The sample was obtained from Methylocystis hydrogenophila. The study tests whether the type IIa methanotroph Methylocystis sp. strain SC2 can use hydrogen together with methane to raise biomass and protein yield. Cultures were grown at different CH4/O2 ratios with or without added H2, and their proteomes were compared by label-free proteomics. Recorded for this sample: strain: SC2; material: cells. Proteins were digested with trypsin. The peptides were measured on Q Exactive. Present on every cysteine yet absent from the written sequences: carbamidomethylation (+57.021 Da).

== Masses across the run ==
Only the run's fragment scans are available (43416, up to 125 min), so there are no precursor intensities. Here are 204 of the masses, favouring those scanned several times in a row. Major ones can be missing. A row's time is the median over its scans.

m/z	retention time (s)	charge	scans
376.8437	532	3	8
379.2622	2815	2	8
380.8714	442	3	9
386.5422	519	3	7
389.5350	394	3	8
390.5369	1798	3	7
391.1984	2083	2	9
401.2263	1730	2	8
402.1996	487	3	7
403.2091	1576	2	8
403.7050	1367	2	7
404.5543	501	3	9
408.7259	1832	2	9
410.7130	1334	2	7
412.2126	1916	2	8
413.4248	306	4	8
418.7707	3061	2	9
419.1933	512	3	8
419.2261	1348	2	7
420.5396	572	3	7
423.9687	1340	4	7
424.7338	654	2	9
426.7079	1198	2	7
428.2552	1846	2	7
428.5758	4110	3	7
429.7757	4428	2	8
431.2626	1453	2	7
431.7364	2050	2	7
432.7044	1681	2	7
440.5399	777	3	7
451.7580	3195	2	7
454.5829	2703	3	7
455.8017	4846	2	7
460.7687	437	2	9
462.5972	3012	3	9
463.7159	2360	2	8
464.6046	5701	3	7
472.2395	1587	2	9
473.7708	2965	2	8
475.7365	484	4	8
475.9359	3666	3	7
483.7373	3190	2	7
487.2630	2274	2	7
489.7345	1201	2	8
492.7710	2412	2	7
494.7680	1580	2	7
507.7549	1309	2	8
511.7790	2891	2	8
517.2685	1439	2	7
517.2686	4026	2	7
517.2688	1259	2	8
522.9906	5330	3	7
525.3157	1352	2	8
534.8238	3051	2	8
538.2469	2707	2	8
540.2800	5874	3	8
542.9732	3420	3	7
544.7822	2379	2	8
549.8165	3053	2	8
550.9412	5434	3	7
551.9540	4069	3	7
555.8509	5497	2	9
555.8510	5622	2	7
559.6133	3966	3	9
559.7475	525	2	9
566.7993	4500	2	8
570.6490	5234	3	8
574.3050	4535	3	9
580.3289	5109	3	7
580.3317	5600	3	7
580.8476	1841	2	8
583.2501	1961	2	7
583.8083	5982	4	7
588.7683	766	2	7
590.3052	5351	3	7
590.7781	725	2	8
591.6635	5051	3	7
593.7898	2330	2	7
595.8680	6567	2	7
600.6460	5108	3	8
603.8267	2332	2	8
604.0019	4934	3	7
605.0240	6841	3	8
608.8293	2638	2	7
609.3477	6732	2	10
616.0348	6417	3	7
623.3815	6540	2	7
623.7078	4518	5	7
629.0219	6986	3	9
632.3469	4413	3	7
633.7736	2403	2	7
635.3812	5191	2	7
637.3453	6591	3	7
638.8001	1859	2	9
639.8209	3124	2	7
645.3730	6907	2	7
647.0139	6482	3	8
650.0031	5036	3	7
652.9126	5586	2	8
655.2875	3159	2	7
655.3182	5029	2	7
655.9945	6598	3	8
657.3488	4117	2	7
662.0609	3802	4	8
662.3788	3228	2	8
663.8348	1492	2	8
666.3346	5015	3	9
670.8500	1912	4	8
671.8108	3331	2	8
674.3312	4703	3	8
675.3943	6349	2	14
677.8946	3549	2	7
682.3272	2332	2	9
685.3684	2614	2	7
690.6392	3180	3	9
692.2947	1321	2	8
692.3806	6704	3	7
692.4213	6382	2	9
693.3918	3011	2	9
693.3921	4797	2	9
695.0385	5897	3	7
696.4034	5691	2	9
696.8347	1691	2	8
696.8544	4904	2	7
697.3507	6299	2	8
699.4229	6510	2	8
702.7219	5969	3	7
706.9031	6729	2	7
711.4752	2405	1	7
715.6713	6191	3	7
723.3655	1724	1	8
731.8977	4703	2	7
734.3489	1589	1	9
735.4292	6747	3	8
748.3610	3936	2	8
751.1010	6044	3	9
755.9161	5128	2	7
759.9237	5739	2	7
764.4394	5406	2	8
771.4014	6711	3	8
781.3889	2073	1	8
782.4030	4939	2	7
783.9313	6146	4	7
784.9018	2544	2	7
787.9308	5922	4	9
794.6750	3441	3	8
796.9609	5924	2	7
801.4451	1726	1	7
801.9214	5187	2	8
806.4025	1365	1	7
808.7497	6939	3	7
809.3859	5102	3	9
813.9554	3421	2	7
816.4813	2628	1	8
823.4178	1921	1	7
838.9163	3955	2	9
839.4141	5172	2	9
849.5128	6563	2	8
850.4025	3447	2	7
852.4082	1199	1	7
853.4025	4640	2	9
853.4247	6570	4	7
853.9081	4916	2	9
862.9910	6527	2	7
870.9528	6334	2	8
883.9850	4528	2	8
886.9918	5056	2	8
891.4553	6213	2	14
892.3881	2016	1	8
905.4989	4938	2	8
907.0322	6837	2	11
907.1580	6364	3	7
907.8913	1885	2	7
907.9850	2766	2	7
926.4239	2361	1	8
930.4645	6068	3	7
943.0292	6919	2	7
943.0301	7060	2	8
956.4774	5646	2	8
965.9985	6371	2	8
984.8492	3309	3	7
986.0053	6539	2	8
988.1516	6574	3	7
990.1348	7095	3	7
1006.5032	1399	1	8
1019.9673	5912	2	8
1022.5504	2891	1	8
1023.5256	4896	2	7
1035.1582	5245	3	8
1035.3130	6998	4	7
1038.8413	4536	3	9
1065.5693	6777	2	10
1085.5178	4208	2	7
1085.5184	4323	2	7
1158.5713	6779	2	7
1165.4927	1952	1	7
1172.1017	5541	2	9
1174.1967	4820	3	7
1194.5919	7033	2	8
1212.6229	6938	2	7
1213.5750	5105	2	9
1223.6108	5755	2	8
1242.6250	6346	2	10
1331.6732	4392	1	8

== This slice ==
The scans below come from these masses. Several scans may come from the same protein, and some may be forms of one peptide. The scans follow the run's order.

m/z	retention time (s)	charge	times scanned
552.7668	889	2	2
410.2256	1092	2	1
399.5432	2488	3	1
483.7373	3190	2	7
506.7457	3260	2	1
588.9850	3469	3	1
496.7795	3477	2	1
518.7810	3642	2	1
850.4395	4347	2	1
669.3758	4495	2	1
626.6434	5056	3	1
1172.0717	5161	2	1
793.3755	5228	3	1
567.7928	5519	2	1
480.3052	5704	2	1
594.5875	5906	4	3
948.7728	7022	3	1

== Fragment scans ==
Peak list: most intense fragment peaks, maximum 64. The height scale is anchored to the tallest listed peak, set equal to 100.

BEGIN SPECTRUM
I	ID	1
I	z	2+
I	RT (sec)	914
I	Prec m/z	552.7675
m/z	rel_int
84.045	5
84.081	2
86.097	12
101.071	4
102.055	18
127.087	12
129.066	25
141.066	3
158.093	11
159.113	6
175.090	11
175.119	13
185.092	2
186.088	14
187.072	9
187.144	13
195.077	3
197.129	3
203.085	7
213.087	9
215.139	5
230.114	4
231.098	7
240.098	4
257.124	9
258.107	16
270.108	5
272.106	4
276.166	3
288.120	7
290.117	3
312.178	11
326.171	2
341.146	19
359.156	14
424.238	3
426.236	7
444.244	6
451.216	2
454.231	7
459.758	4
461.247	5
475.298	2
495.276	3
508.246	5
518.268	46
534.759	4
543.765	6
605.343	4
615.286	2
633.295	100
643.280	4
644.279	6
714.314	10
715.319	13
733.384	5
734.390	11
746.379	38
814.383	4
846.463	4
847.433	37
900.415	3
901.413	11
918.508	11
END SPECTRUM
What it could be:
1. AGETIDGGQTR (prob. 99%)
From: Tim44 domain-containing protein (F7D13_09320, A0ABX6EHF8, Methylocystis rosea)
Marked peaks: 84.05 E-H2O immonium; 86.10 L/I immonium; 101.07 a2+; 102.06 E immonium; 129.07 b2+; 158.09 y1-NH3+; 175.12 y1+; 186.09 internal GQ; 187.07 internal GE; 187.14 internal TI-CO; 197.13 internal TI-H2O; 213.09 internal ET-H2O; 215.14 internal TI; 230.11 a3+; 231.10 internal ET; 240.10 b3-H2O+; 258.11 b3+; 270.11 internal GET-H2O; 276.17 y2+; 288.12 internal GET; 341.15 b4-H2O+; 359.16 b4+; 454.23 b5-H2O+; 461.25 y4+; 508.25 y10-H2O++; 518.27 y5+; 543.77 parent-H2O++; 615.29 y6-H2O+; 633.30 y6+; 746.38 y7+; 847.43 y8+

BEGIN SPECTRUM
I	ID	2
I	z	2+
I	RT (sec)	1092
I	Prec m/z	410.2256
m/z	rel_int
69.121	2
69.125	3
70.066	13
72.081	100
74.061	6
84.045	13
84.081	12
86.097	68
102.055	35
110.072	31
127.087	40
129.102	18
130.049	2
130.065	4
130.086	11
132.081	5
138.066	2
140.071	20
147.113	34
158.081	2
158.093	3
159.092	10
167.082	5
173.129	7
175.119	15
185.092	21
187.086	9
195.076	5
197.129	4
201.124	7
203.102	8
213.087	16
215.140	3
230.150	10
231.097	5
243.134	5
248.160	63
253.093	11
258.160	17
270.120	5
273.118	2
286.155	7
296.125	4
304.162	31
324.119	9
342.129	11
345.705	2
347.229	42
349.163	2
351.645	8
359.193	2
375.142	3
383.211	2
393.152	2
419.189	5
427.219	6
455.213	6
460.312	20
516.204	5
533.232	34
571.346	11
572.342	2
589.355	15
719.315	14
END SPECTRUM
What it could be:
1. ETELSIK (prob. 45%)
2. ETLESIK (prob. 15%)
3. other (prob. 40%)
Marked peaks (top candidate): 74.06 T immonium; 84.05 E-H2O immonium; 84.08 K-NH3 immonium; 86.10 L/I immonium; 102.06 a1+; 129.10 y1-H2O+; 130.09 y1-NH3+; 147.11 y1+; 203.10 a2+; 213.09 b2-H2O+; 231.10 b2+; 342.13 b3-H2O+; 345.71 y6++; 347.23 y3+; 455.21 b4-H2O+; 460.31 y4+; 571.35 y5-H2O+; 589.36 y5+

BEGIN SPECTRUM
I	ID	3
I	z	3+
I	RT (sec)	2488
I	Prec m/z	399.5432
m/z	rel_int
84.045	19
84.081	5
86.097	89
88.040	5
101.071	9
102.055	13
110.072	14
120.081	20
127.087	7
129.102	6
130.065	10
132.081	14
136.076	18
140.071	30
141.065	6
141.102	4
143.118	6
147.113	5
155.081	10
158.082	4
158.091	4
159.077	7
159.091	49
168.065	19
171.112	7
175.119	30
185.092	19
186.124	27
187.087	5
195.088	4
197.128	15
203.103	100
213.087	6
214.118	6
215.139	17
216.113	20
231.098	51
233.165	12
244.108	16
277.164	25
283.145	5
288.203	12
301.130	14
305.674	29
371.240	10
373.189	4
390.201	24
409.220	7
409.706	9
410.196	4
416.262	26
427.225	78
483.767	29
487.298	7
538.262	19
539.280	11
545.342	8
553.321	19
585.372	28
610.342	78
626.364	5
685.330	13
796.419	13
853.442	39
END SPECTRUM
What it could be:
1. TEIGWGHQIR (prob. 99%)
From: Peptide chain release factor 2 (prfB, A0ABX6EHX0, Methylocystis rosea)
Marked peaks: 84.05 E-H2O immonium; 86.10 L/I immonium; 101.07 Q immonium; 102.06 E immonium; 110.07 H immonium; 143.12 internal IG-CO; 158.09 y1-NH3+; 159.09 W immonium; 171.11 internal IG; 175.12 y1+; 195.09 internal GH; 203.10 a2+; 213.09 b2-H2O+; 216.11 internal GW-CO; 231.10 b2+; 244.11 internal GW; 277.16 y4++; 288.20 y2+; 301.13 internal GWG; 305.67 y5++; 390.20 y6-NH3++; 416.26 y3+; 427.23 y7++; 483.77 y8++; 539.28 y9-H2O++; 553.32 y4+; 610.34 y5+; 796.42 y6+; 853.44 y7+

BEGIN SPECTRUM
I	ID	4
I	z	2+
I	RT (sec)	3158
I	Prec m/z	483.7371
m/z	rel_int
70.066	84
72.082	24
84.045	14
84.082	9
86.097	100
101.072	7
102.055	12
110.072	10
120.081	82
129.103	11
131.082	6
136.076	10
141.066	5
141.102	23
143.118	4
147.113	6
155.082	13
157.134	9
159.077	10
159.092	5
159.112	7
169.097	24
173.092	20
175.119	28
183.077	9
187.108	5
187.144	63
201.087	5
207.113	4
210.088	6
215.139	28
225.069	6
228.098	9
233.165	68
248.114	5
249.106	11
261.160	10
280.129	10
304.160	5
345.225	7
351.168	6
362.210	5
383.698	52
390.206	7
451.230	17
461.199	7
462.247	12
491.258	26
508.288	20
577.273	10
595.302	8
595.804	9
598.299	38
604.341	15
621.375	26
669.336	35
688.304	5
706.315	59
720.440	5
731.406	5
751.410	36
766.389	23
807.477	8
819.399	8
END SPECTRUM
What it could be: not identified
A peptide near this m/z would explain some peaks: ASSVLYLGR, charge 2, m/z 483.27; its peaks: 159.08 b2+; 175.12 y1+; 345.23 y3+; 508.29 y4+; 621.38 y5+; 720.44 y6+; 807.48 y7+

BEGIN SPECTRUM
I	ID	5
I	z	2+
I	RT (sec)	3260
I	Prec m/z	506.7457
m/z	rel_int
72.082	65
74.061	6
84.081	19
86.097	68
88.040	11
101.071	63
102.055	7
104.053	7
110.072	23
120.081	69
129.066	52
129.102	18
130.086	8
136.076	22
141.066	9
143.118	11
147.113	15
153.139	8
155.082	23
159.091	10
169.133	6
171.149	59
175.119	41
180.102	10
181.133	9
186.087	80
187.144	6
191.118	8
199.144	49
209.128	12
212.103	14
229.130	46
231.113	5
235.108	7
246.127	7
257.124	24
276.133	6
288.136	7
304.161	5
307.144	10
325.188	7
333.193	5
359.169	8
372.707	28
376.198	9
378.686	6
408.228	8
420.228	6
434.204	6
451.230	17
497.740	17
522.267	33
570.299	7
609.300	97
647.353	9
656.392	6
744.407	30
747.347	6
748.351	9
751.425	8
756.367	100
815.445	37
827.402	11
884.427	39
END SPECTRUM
What it could be:
1. GAGAFSAFER (prob. 99%)
From: Lipoprotein-releasing ABC transporter permease subunit (F7D13_03385, A0ABX6EGR1, Methylocystis rosea)
Marked peaks: 101.07 a2+; 102.06 E immonium; 120.08 F immonium; 129.07 b2+; 175.12 y1+; 186.09 b3+; 229.13 a4+; 235.11 internal FS; 257.12 b4+; 276.13 internal GAF; 304.16 y2+; 378.69 y6++; 434.20 y3-NH3+; 451.23 y3+; 497.74 parent-H2O++; 522.27 y4+; 609.30 y5+; 756.37 y6+; 827.40 y7+; 884.43 y8+

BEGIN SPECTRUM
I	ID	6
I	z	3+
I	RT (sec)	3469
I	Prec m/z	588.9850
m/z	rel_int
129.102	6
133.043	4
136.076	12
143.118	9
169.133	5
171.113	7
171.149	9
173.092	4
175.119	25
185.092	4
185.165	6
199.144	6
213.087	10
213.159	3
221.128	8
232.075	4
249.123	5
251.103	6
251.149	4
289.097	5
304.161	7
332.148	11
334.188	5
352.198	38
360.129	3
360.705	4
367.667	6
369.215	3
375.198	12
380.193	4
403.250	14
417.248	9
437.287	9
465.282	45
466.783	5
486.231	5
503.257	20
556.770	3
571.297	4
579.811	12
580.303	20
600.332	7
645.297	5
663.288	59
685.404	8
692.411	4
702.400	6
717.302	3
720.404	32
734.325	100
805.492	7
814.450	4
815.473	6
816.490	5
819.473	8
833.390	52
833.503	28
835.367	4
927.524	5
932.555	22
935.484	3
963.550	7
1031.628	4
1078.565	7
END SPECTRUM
What it could be:
1. ITHIPTGIVVACQAER (prob. 65%)
2. ITHLPTGIVVACQAER (prob. 35%)
From: Peptide chain release factor 2 (prfB, A0ABX6EHX0, Methylocystis rosea)
Marked peaks (top candidate): 133.04 C(cam) immonium; 143.12 internal GI-CO; 171.11 internal GI; 171.15 internal VV-CO; 175.12 y1+; 185.17 internal IV-CO; 199.14 internal VV; 213.16 internal IV; 232.08 internal AC; 251.15 internal HI; 289.10 internal CQ; 304.16 y2+; 332.15 y5++; 334.19 b3-H2O+; 352.20 b3+; 360.71 b7++; 367.67 y6++; 369.22 internal IPTG; 375.20 y3+; 417.25 b8++; 437.29 a4+; 465.28 b4+; 466.78 b9++; 486.23 y4-NH3+; 503.26 y4+; 663.29 y5+; 692.41 a7+; 702.40 b7-H2O+; 717.30 y6-NH3+; 720.40 b7+; 734.33 y6+; 815.47 b8-H2O+; 833.39 y7+; 932.56 b9+; 1031.63 b10+

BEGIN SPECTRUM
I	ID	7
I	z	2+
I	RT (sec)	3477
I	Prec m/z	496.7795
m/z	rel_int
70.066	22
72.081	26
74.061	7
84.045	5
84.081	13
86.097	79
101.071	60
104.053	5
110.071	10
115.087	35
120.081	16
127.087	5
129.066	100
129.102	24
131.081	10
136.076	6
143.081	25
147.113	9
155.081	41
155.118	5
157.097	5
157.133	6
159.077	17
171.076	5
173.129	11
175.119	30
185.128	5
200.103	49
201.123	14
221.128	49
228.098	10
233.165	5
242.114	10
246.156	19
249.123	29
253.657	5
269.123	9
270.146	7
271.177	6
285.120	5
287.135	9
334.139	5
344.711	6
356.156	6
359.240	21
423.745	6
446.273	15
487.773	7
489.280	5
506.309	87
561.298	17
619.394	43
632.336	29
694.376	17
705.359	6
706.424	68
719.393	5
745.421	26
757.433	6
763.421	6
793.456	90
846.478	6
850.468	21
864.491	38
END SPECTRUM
What it could be:
1. GAASSIFLAR (prob. 99%)
From: Bifunctional enzyme IspD/IspF (ispDF, A0A3G8M547, Methylocystis rosea)
Marked peaks: 86.10 L/I immonium; 101.07 a2+; 115.09 internal AA-CO; 120.08 F immonium; 129.07 b2+; 131.08 internal AS-CO; 143.08 internal AA; 157.13 internal LA-CO; 159.08 internal AS; 173.13 internal SI-CO; 175.12 y1+; 185.13 internal LA; 200.10 b3+; 201.12 internal SI; 246.16 y2+; 269.12 b4-H2O+; 287.14 b4+; 344.71 y6-H2O++; 356.16 b5-H2O+; 359.24 y3+; 423.75 y8-H2O++; 487.77 parent-H2O++; 489.28 y4-NH3+; 506.31 y4+; 619.39 y5+; 706.42 y6+; 793.46 y7+; 846.48 y8-H2O+; 864.49 y8+

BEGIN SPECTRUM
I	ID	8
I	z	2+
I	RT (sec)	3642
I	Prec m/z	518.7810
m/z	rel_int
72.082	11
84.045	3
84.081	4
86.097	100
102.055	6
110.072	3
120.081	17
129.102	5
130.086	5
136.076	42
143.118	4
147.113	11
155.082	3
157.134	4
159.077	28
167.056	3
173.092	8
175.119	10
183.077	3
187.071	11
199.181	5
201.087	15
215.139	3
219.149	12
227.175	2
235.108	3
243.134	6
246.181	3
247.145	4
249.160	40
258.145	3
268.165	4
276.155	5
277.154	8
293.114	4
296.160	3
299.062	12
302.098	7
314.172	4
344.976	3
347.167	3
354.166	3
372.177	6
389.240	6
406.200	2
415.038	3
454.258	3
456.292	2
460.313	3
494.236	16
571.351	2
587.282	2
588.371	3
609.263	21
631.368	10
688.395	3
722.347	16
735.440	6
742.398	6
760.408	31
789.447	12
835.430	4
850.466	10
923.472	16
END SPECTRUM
What it could be:
1. LYELELEK (prob. 99%)
From: Peptide chain release factor 2 (prfB, A0ABX6EHX0, Methylocystis rosea)
Marked peaks: 84.05 E-H2O immonium; 84.08 K-NH3 immonium; 86.10 L/I immonium; 102.06 E immonium; 129.10 y1-H2O+; 130.09 y1-NH3+; 136.08 Y immonium; 147.11 y1+; 215.14 internal EL-CO; 243.13 internal EL; 249.16 a2+; 258.15 y2-H2O+; 276.16 y2+; 277.15 b2+; 293.11 internal YE; 354.17 internal ELE-H2O; 372.18 internal ELE; 389.24 y3+; 406.20 b3+; 631.37 y5+; 742.40 y6-H2O+; 760.41 y6+; 923.47 y7+
Probable co-eluting peptide: EAIIDFGDR, charge 2, m/z 518.26; its peaks: 175.12 y1+; 201.09 b2+; 314.17 b3+; 347.17 y3+; 494.24 y4+; 609.26 y5+; 722.35 y6+; 835.43 y7+

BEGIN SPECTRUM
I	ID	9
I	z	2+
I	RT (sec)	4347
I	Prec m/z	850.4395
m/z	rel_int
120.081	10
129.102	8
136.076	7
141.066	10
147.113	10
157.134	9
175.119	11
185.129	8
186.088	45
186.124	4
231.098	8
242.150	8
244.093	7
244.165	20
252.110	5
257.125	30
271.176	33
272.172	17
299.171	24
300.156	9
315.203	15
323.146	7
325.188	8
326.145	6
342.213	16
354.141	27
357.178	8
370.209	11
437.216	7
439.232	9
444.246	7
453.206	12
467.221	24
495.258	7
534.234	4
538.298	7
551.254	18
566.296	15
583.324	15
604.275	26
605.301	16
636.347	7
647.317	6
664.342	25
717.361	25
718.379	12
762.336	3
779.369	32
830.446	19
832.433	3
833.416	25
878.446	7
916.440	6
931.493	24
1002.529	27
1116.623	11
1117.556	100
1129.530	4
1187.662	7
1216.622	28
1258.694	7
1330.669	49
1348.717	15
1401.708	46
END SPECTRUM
What it could be:
1. GGAIANVDATIICEAPK (prob. 99%)
From: Bifunctional enzyme IspD/IspF (ispDF, A0A3G8M547, Methylocystis rosea)
Marked peaks: 129.10 y1-H2O+; 147.11 y1+; 157.13 internal AI-CO; 185.13 internal AI; 186.09 b3+; 242.15 internal GAI; 244.17 y2+; 271.18 a4+; 299.17 b4+; 315.20 y3+; 342.21 a5+; 370.21 b5+; 444.25 y4+; 467.22 b6-NH3+; 566.30 b7-NH3+; 583.32 b7+; 604.28 y5+; 717.36 y6+; 830.45 y7+; 931.49 y8+; 1002.53 y9+; 1117.56 y10+; 1216.62 y11+; 1330.67 y12+; 1401.71 y13+

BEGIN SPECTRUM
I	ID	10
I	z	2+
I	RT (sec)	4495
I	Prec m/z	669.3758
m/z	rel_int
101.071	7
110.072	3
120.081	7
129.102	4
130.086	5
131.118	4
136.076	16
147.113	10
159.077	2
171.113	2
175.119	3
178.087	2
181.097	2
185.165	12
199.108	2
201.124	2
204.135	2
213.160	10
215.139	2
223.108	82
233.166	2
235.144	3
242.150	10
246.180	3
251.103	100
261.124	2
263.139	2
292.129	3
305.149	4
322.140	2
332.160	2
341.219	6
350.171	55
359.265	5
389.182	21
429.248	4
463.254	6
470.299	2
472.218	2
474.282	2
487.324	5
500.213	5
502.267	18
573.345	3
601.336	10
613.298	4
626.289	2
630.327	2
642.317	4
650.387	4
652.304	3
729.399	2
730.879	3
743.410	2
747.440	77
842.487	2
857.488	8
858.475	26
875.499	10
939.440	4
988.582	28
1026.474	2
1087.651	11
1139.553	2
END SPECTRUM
What it could be:
1. SYVLQPYQLVK (prob. 99%)
From: Peptide chain release factor 2 (prfB, A0ABX6EHX0, Methylocystis rosea)
Marked peaks: 101.07 Q immonium; 129.10 y1-H2O+; 130.09 y1-NH3+; 136.08 Y immonium; 147.11 y1+; 185.17 internal VL-CO; 213.16 internal VL; 223.11 a2+; 235.14 internal YV-CO; 242.15 internal LQ; 246.18 y2+; 251.10 b2+; 261.12 internal PY; 263.14 internal YV; 292.13 internal YQ; 332.16 b3-H2O+; 341.22 internal VLQ; 350.17 b3+; 359.27 y3+; 389.18 internal QPY; 463.25 b4+; 470.30 y4-NH3+; 487.32 y4+; 502.27 internal LQPY; 601.34 internal PYQLV; 650.39 y5+; 747.44 y6+; 858.48 y7-NH3+; 875.50 y7+; 988.58 y8+; 1087.65 y9+

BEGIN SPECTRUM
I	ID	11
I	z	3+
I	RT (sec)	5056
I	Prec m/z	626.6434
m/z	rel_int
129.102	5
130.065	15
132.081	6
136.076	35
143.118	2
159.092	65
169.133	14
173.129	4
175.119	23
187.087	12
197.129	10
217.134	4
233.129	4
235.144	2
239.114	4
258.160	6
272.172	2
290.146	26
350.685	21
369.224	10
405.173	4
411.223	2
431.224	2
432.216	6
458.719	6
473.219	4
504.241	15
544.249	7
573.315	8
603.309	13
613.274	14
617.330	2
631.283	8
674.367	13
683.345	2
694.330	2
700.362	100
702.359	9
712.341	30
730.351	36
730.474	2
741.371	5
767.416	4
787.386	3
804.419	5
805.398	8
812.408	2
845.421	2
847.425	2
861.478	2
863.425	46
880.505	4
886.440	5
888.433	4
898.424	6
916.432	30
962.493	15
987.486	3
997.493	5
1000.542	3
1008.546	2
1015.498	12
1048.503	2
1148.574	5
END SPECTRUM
What it could be:
1. HTSFASVWVYPVVDDR (prob. 99%)
From: Peptide chain release factor 2 (prfB, A0ABX6EHX0, Methylocystis rosea)
Marked peaks: 136.08 Y immonium; 159.09 W immonium; 169.13 internal PV-CO; 175.12 y1+; 197.13 internal PV; 239.11 b2+; 290.15 y2+; 350.69 y6++; 405.17 y3+; 411.22 internal PVVD; 432.22 y7++; 458.72 b8++; 473.22 b4+; 504.24 y4+; 544.25 b5+; 603.31 y5+; 613.27 b6-H2O+; 631.28 b6+; 700.36 y6+; 702.36 a7+; 712.34 b7-H2O+; 730.35 b7+; 845.42 y7-H2O+; 863.43 y7+; 888.43 a8+; 898.42 b8-H2O+; 916.43 b8+; 962.49 y8+; 997.49 b9-H2O+; 1015.50 b9+; 1148.57 y9+

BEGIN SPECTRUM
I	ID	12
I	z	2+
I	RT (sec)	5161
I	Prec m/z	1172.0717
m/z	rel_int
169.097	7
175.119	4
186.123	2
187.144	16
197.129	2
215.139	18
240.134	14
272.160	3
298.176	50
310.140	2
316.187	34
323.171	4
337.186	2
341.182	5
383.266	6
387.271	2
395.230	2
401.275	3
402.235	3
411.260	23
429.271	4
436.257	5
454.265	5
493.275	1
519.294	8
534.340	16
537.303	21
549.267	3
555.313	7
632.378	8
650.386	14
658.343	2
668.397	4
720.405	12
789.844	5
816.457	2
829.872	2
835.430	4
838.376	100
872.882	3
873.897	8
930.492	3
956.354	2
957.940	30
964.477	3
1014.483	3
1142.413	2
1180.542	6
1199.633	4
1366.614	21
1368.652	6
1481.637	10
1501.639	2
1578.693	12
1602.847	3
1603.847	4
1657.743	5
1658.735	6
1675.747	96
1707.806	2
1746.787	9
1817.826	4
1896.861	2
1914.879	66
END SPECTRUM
What it could be:
1. TLTIPAAPPDGESEEDADFIVR (prob. 99%)
From: Uncharacterized protein (EHO51_15975, A0A3G8M8J4, Methylocystis rosea)
Marked peaks: 169.10 internal PA; 175.12 y1+; 187.14 a2+; 197.13 b2-H2O+; 215.14 b2+; 240.13 internal PAA; 298.18 b3-H2O+; 310.14 internal PPD; 316.19 b3+; 337.19 internal PAAP; 387.27 y3+; 401.28 a4+; 411.26 b4-H2O+; 429.27 b4+; 534.34 y4+; 549.27 internal PAAPPD; 650.39 b7-H2O+; 668.40 b7+; 720.41 y6+; 789.84 y14++; 835.43 y7+; 838.38 y15++; 873.90 y16++; 957.94 y18++; 964.48 y8+; 1014.48 y19++; 1180.54 y10+; 1366.61 y12+; 1481.64 y13+; 1578.69 y14+; 1657.74 y15-H2O+; 1658.74 y15-H2O+ 13C; 1675.75 y15+; 1746.79 y16+; 1817.83 y17+; 1896.86 y18-H2O+; 1914.88 y18+

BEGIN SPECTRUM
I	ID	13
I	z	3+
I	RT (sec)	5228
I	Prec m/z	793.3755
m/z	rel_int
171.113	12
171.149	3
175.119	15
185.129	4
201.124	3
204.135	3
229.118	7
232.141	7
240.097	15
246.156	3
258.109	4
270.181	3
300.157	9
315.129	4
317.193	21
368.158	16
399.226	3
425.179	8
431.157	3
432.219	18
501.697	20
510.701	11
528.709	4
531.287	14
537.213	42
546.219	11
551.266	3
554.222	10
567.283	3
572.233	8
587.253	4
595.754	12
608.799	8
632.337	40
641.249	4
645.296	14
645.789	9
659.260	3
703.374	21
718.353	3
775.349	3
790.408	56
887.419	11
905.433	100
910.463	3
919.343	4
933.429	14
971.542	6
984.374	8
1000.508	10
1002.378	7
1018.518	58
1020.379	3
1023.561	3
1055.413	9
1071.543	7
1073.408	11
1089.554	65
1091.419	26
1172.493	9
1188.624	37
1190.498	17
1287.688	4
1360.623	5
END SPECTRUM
What it could be:
1. EQQGESMETAVVAIDSATVDAAR (prob. 99%)
From: Tim44 domain-containing protein (F7D13_09320, A0ABX6EHF8, Methylocystis rosea)
Marked peaks: 171.11 internal AV; 175.12 y1+; 185.13 internal AI; 201.12 internal TV; 229.12 internal ID; 240.10 b2-H2O+; 246.16 y2+; 258.11 b2+; 270.18 internal AVV; 300.16 internal AID; 315.13 internal QGE; 317.19 y3+; 368.16 b3-H2O+; 399.23 internal VAID; 425.18 b4-H2O+; 432.22 y4+; 531.29 y5+; 554.22 b5-H2O+; 572.23 b5+; 632.34 y6+; 641.25 b6-H2O+; 659.26 b6+; 703.37 y7+; 790.41 y8+; 887.42 y9-H2O+; 905.43 y9+; 919.34 b8+; 1000.51 y10-H2O+; 1002.38 b9-H2O+; 1018.52 y10+; 1071.54 y11-H2O+; 1073.41 b10-H2O+; 1089.55 y11+; 1091.42 b10+; 1172.49 b11-H2O+; 1188.62 y12+; 1190.50 b11+; 1287.69 y13+

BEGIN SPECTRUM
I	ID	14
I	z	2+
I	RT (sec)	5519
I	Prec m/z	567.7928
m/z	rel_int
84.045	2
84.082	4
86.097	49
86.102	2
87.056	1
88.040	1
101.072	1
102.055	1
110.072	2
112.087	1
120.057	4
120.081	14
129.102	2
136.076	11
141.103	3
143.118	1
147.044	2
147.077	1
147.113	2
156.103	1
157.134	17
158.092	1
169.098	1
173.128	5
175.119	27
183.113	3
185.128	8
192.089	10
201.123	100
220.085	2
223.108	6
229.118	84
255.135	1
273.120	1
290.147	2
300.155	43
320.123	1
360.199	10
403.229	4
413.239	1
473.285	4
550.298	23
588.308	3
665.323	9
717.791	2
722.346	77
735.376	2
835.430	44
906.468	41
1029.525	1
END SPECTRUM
What it could be:
1. DLALGDFLDR (prob. 99%)
From: ABC transporter ATP-binding protein (F7D13_08820, A0ABX6EI73, Methylocystis rosea)
Marked peaks: 86.10 L/I immonium; 88.04 a1+; 112.09 R-NH3 immonium; 120.08 F immonium; 157.13 internal LA-CO; 158.09 y1-NH3+; 175.12 y1+; 185.13 internal LA; 201.12 a2+; 229.12 b2+; 273.12 y2-NH3+; 290.15 y2+; 300.16 b3+; 320.12 internal GDF; 403.23 y3+; 413.24 b4+; 550.30 y4+; 665.32 y5+; 722.35 y6+; 835.43 y7+; 906.47 y8+

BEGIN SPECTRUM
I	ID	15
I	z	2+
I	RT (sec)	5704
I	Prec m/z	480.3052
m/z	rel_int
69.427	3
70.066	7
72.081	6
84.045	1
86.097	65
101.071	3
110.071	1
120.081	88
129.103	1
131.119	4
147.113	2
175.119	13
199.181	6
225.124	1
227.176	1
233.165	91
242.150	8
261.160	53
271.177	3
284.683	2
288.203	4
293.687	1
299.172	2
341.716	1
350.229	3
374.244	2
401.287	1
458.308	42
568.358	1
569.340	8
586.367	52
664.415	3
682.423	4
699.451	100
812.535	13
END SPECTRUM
What it could be:
1. FLLQGLLR (prob. 99%)
From: NADH-quinone oxidoreductase subunit B family protein (F7D13_04825, A0ABX6EF14, Methylocystis rosea)
Marked peaks: 84.05 Q-NH3 immonium; 86.10 L/I immonium; 101.07 Q immonium; 120.08 F immonium; 175.12 y1+; 199.18 internal LL-CO; 227.18 internal LL; 233.17 a2+; 242.15 internal LQ; 261.16 b2+; 271.18 y2-NH3+; 288.20 y2+; 293.69 y5++; 299.17 internal LQG; 341.72 y6-NH3++; 350.23 y6++; 374.24 b3+; 401.29 y3+; 458.31 y4+; 569.34 y5-NH3+; 586.37 y5+; 682.42 y6-NH3+; 699.45 y6+; 812.54 y7+

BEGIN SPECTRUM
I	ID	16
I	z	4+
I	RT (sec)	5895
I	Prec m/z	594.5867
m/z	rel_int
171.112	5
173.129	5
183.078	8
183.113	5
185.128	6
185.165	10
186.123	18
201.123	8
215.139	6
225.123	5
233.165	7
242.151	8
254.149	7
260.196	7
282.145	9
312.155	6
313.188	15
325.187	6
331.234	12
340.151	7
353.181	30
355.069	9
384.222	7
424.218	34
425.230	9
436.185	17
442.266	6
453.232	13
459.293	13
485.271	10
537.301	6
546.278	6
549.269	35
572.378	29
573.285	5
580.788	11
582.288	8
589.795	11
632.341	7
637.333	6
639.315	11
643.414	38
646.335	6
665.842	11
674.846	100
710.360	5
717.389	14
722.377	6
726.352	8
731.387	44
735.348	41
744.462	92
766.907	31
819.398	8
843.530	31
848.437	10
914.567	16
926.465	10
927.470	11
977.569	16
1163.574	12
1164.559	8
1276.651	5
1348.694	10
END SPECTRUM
What it could be: no peptide assigned

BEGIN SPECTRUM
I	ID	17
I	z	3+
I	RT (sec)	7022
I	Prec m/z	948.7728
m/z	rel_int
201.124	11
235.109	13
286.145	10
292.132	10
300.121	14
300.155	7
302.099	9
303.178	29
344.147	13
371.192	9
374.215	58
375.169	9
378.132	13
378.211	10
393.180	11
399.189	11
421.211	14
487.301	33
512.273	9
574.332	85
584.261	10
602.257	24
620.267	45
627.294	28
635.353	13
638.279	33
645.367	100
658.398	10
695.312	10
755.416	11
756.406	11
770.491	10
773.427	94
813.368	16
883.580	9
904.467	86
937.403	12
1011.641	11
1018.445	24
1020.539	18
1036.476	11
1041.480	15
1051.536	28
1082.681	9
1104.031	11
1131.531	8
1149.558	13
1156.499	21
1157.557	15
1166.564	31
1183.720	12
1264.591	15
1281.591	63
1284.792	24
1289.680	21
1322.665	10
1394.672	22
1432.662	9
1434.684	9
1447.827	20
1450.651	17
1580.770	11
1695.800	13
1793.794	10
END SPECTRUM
What it could be:
1. SGFTSGTPSDVLDGELDDFMQASLAQR (prob. 99%)
From: Peptide chain release factor 2 (prfB, A0ABX6EHX0, Methylocystis rosea)
Marked peaks: 201.12 internal SL; 286.15 y2-NH3+; 292.13 b3+; 300.12 internal PSD; 300.16 internal GEL; 302.10 internal DGE; 303.18 y2+; 344.15 internal LDD; 374.22 y3+; 375.17 b4-H2O+; 378.13 internal DDF; 378.21 y7-H2O++; 393.18 b4+; 399.19 internal PSDV; 487.30 y4+; 512.27 internal PSDVL; 574.33 y5+; 620.27 b7-H2O+; 638.28 b7+; 645.37 y6+; 755.42 y7-H2O+; 756.41 y7-NH3+; 773.43 y7+; 904.47 y8+; 937.40 b10+; 1018.45 b11-H2O+; 1036.48 b11+; 1051.54 y9+; 1104.03 y20++; 1131.53 b12-H2O+; 1149.56 b12+; 1166.56 y10+; 1264.59 b13+; 1281.59 y11+; 1394.67 y12+; 1450.65 b15+; 1793.79 b18+

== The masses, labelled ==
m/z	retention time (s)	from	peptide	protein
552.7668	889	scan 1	AGETIDGGQTR	Tim44 domain-containing protein (A0ABX6EHF8)
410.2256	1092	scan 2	ETELSIK (only a guess)	-
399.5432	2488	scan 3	TEIGWGHQIR	prfB
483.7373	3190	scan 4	unknown	-
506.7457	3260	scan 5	GAGAFSAFER	Lipoprotein-releasing ABC transporter permease subunit (A0ABX6EGR1)
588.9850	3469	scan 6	ITHIPTGIVVACQAER (I or L uncertain)	prfB
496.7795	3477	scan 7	GAASSIFLAR	ispDF
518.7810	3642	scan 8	LYELELEK	prfB
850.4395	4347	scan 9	GGAIANVDATIICEAPK	ispDF
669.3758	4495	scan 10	SYVLQPYQLVK	prfB
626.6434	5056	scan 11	HTSFASVWVYPVVDDR	prfB
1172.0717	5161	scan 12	TLTIPAAPPDGESEEDADFIVR	Uncharacterized protein (A0A3G8M8J4)
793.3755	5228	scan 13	EQQGESMETAVVAIDSATVDAAR	Tim44 domain-containing protein (A0ABX6EHF8)
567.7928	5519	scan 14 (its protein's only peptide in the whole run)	DLALGDFLDR	ABC transporter ATP-binding protein (A0ABX6EI73) (rests on one peptide)
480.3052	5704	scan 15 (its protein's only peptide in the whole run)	FLLQGLLR	NADH-quinone oxidoreductase subunit B family protein (A0ABX6EF14) (rests on one peptide)
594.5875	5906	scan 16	unknown	-
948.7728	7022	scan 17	SGFTSGTPSDVLDGELDDFMQASLAQR	prfB

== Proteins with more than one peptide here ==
- Scans 1 and 13: 2 peptides of Tim44 domain-containing protein (F7D13_09320, A0ABX6EHF8, Methylocystis rosea). These scans cover residues 149-171 and 195-205 of its 233 residues.
- Scans 3, 6, 8, 10, 11 and 17: 6 peptides of Peptide chain release factor 2 (prfB, A0ABX6EHX0, Methylocystis rosea). These scans cover residues 212-227, 261-276, 293-300, 313-333 and 337-363 of its 375 residues.
- Scans 7 and 9: 2 peptides of Bifunctional enzyme IspD/IspF (ispDF, A0A3G8M547, Methylocystis rosea). These scans cover residues 316-325 and 334-350 of its 404 residues.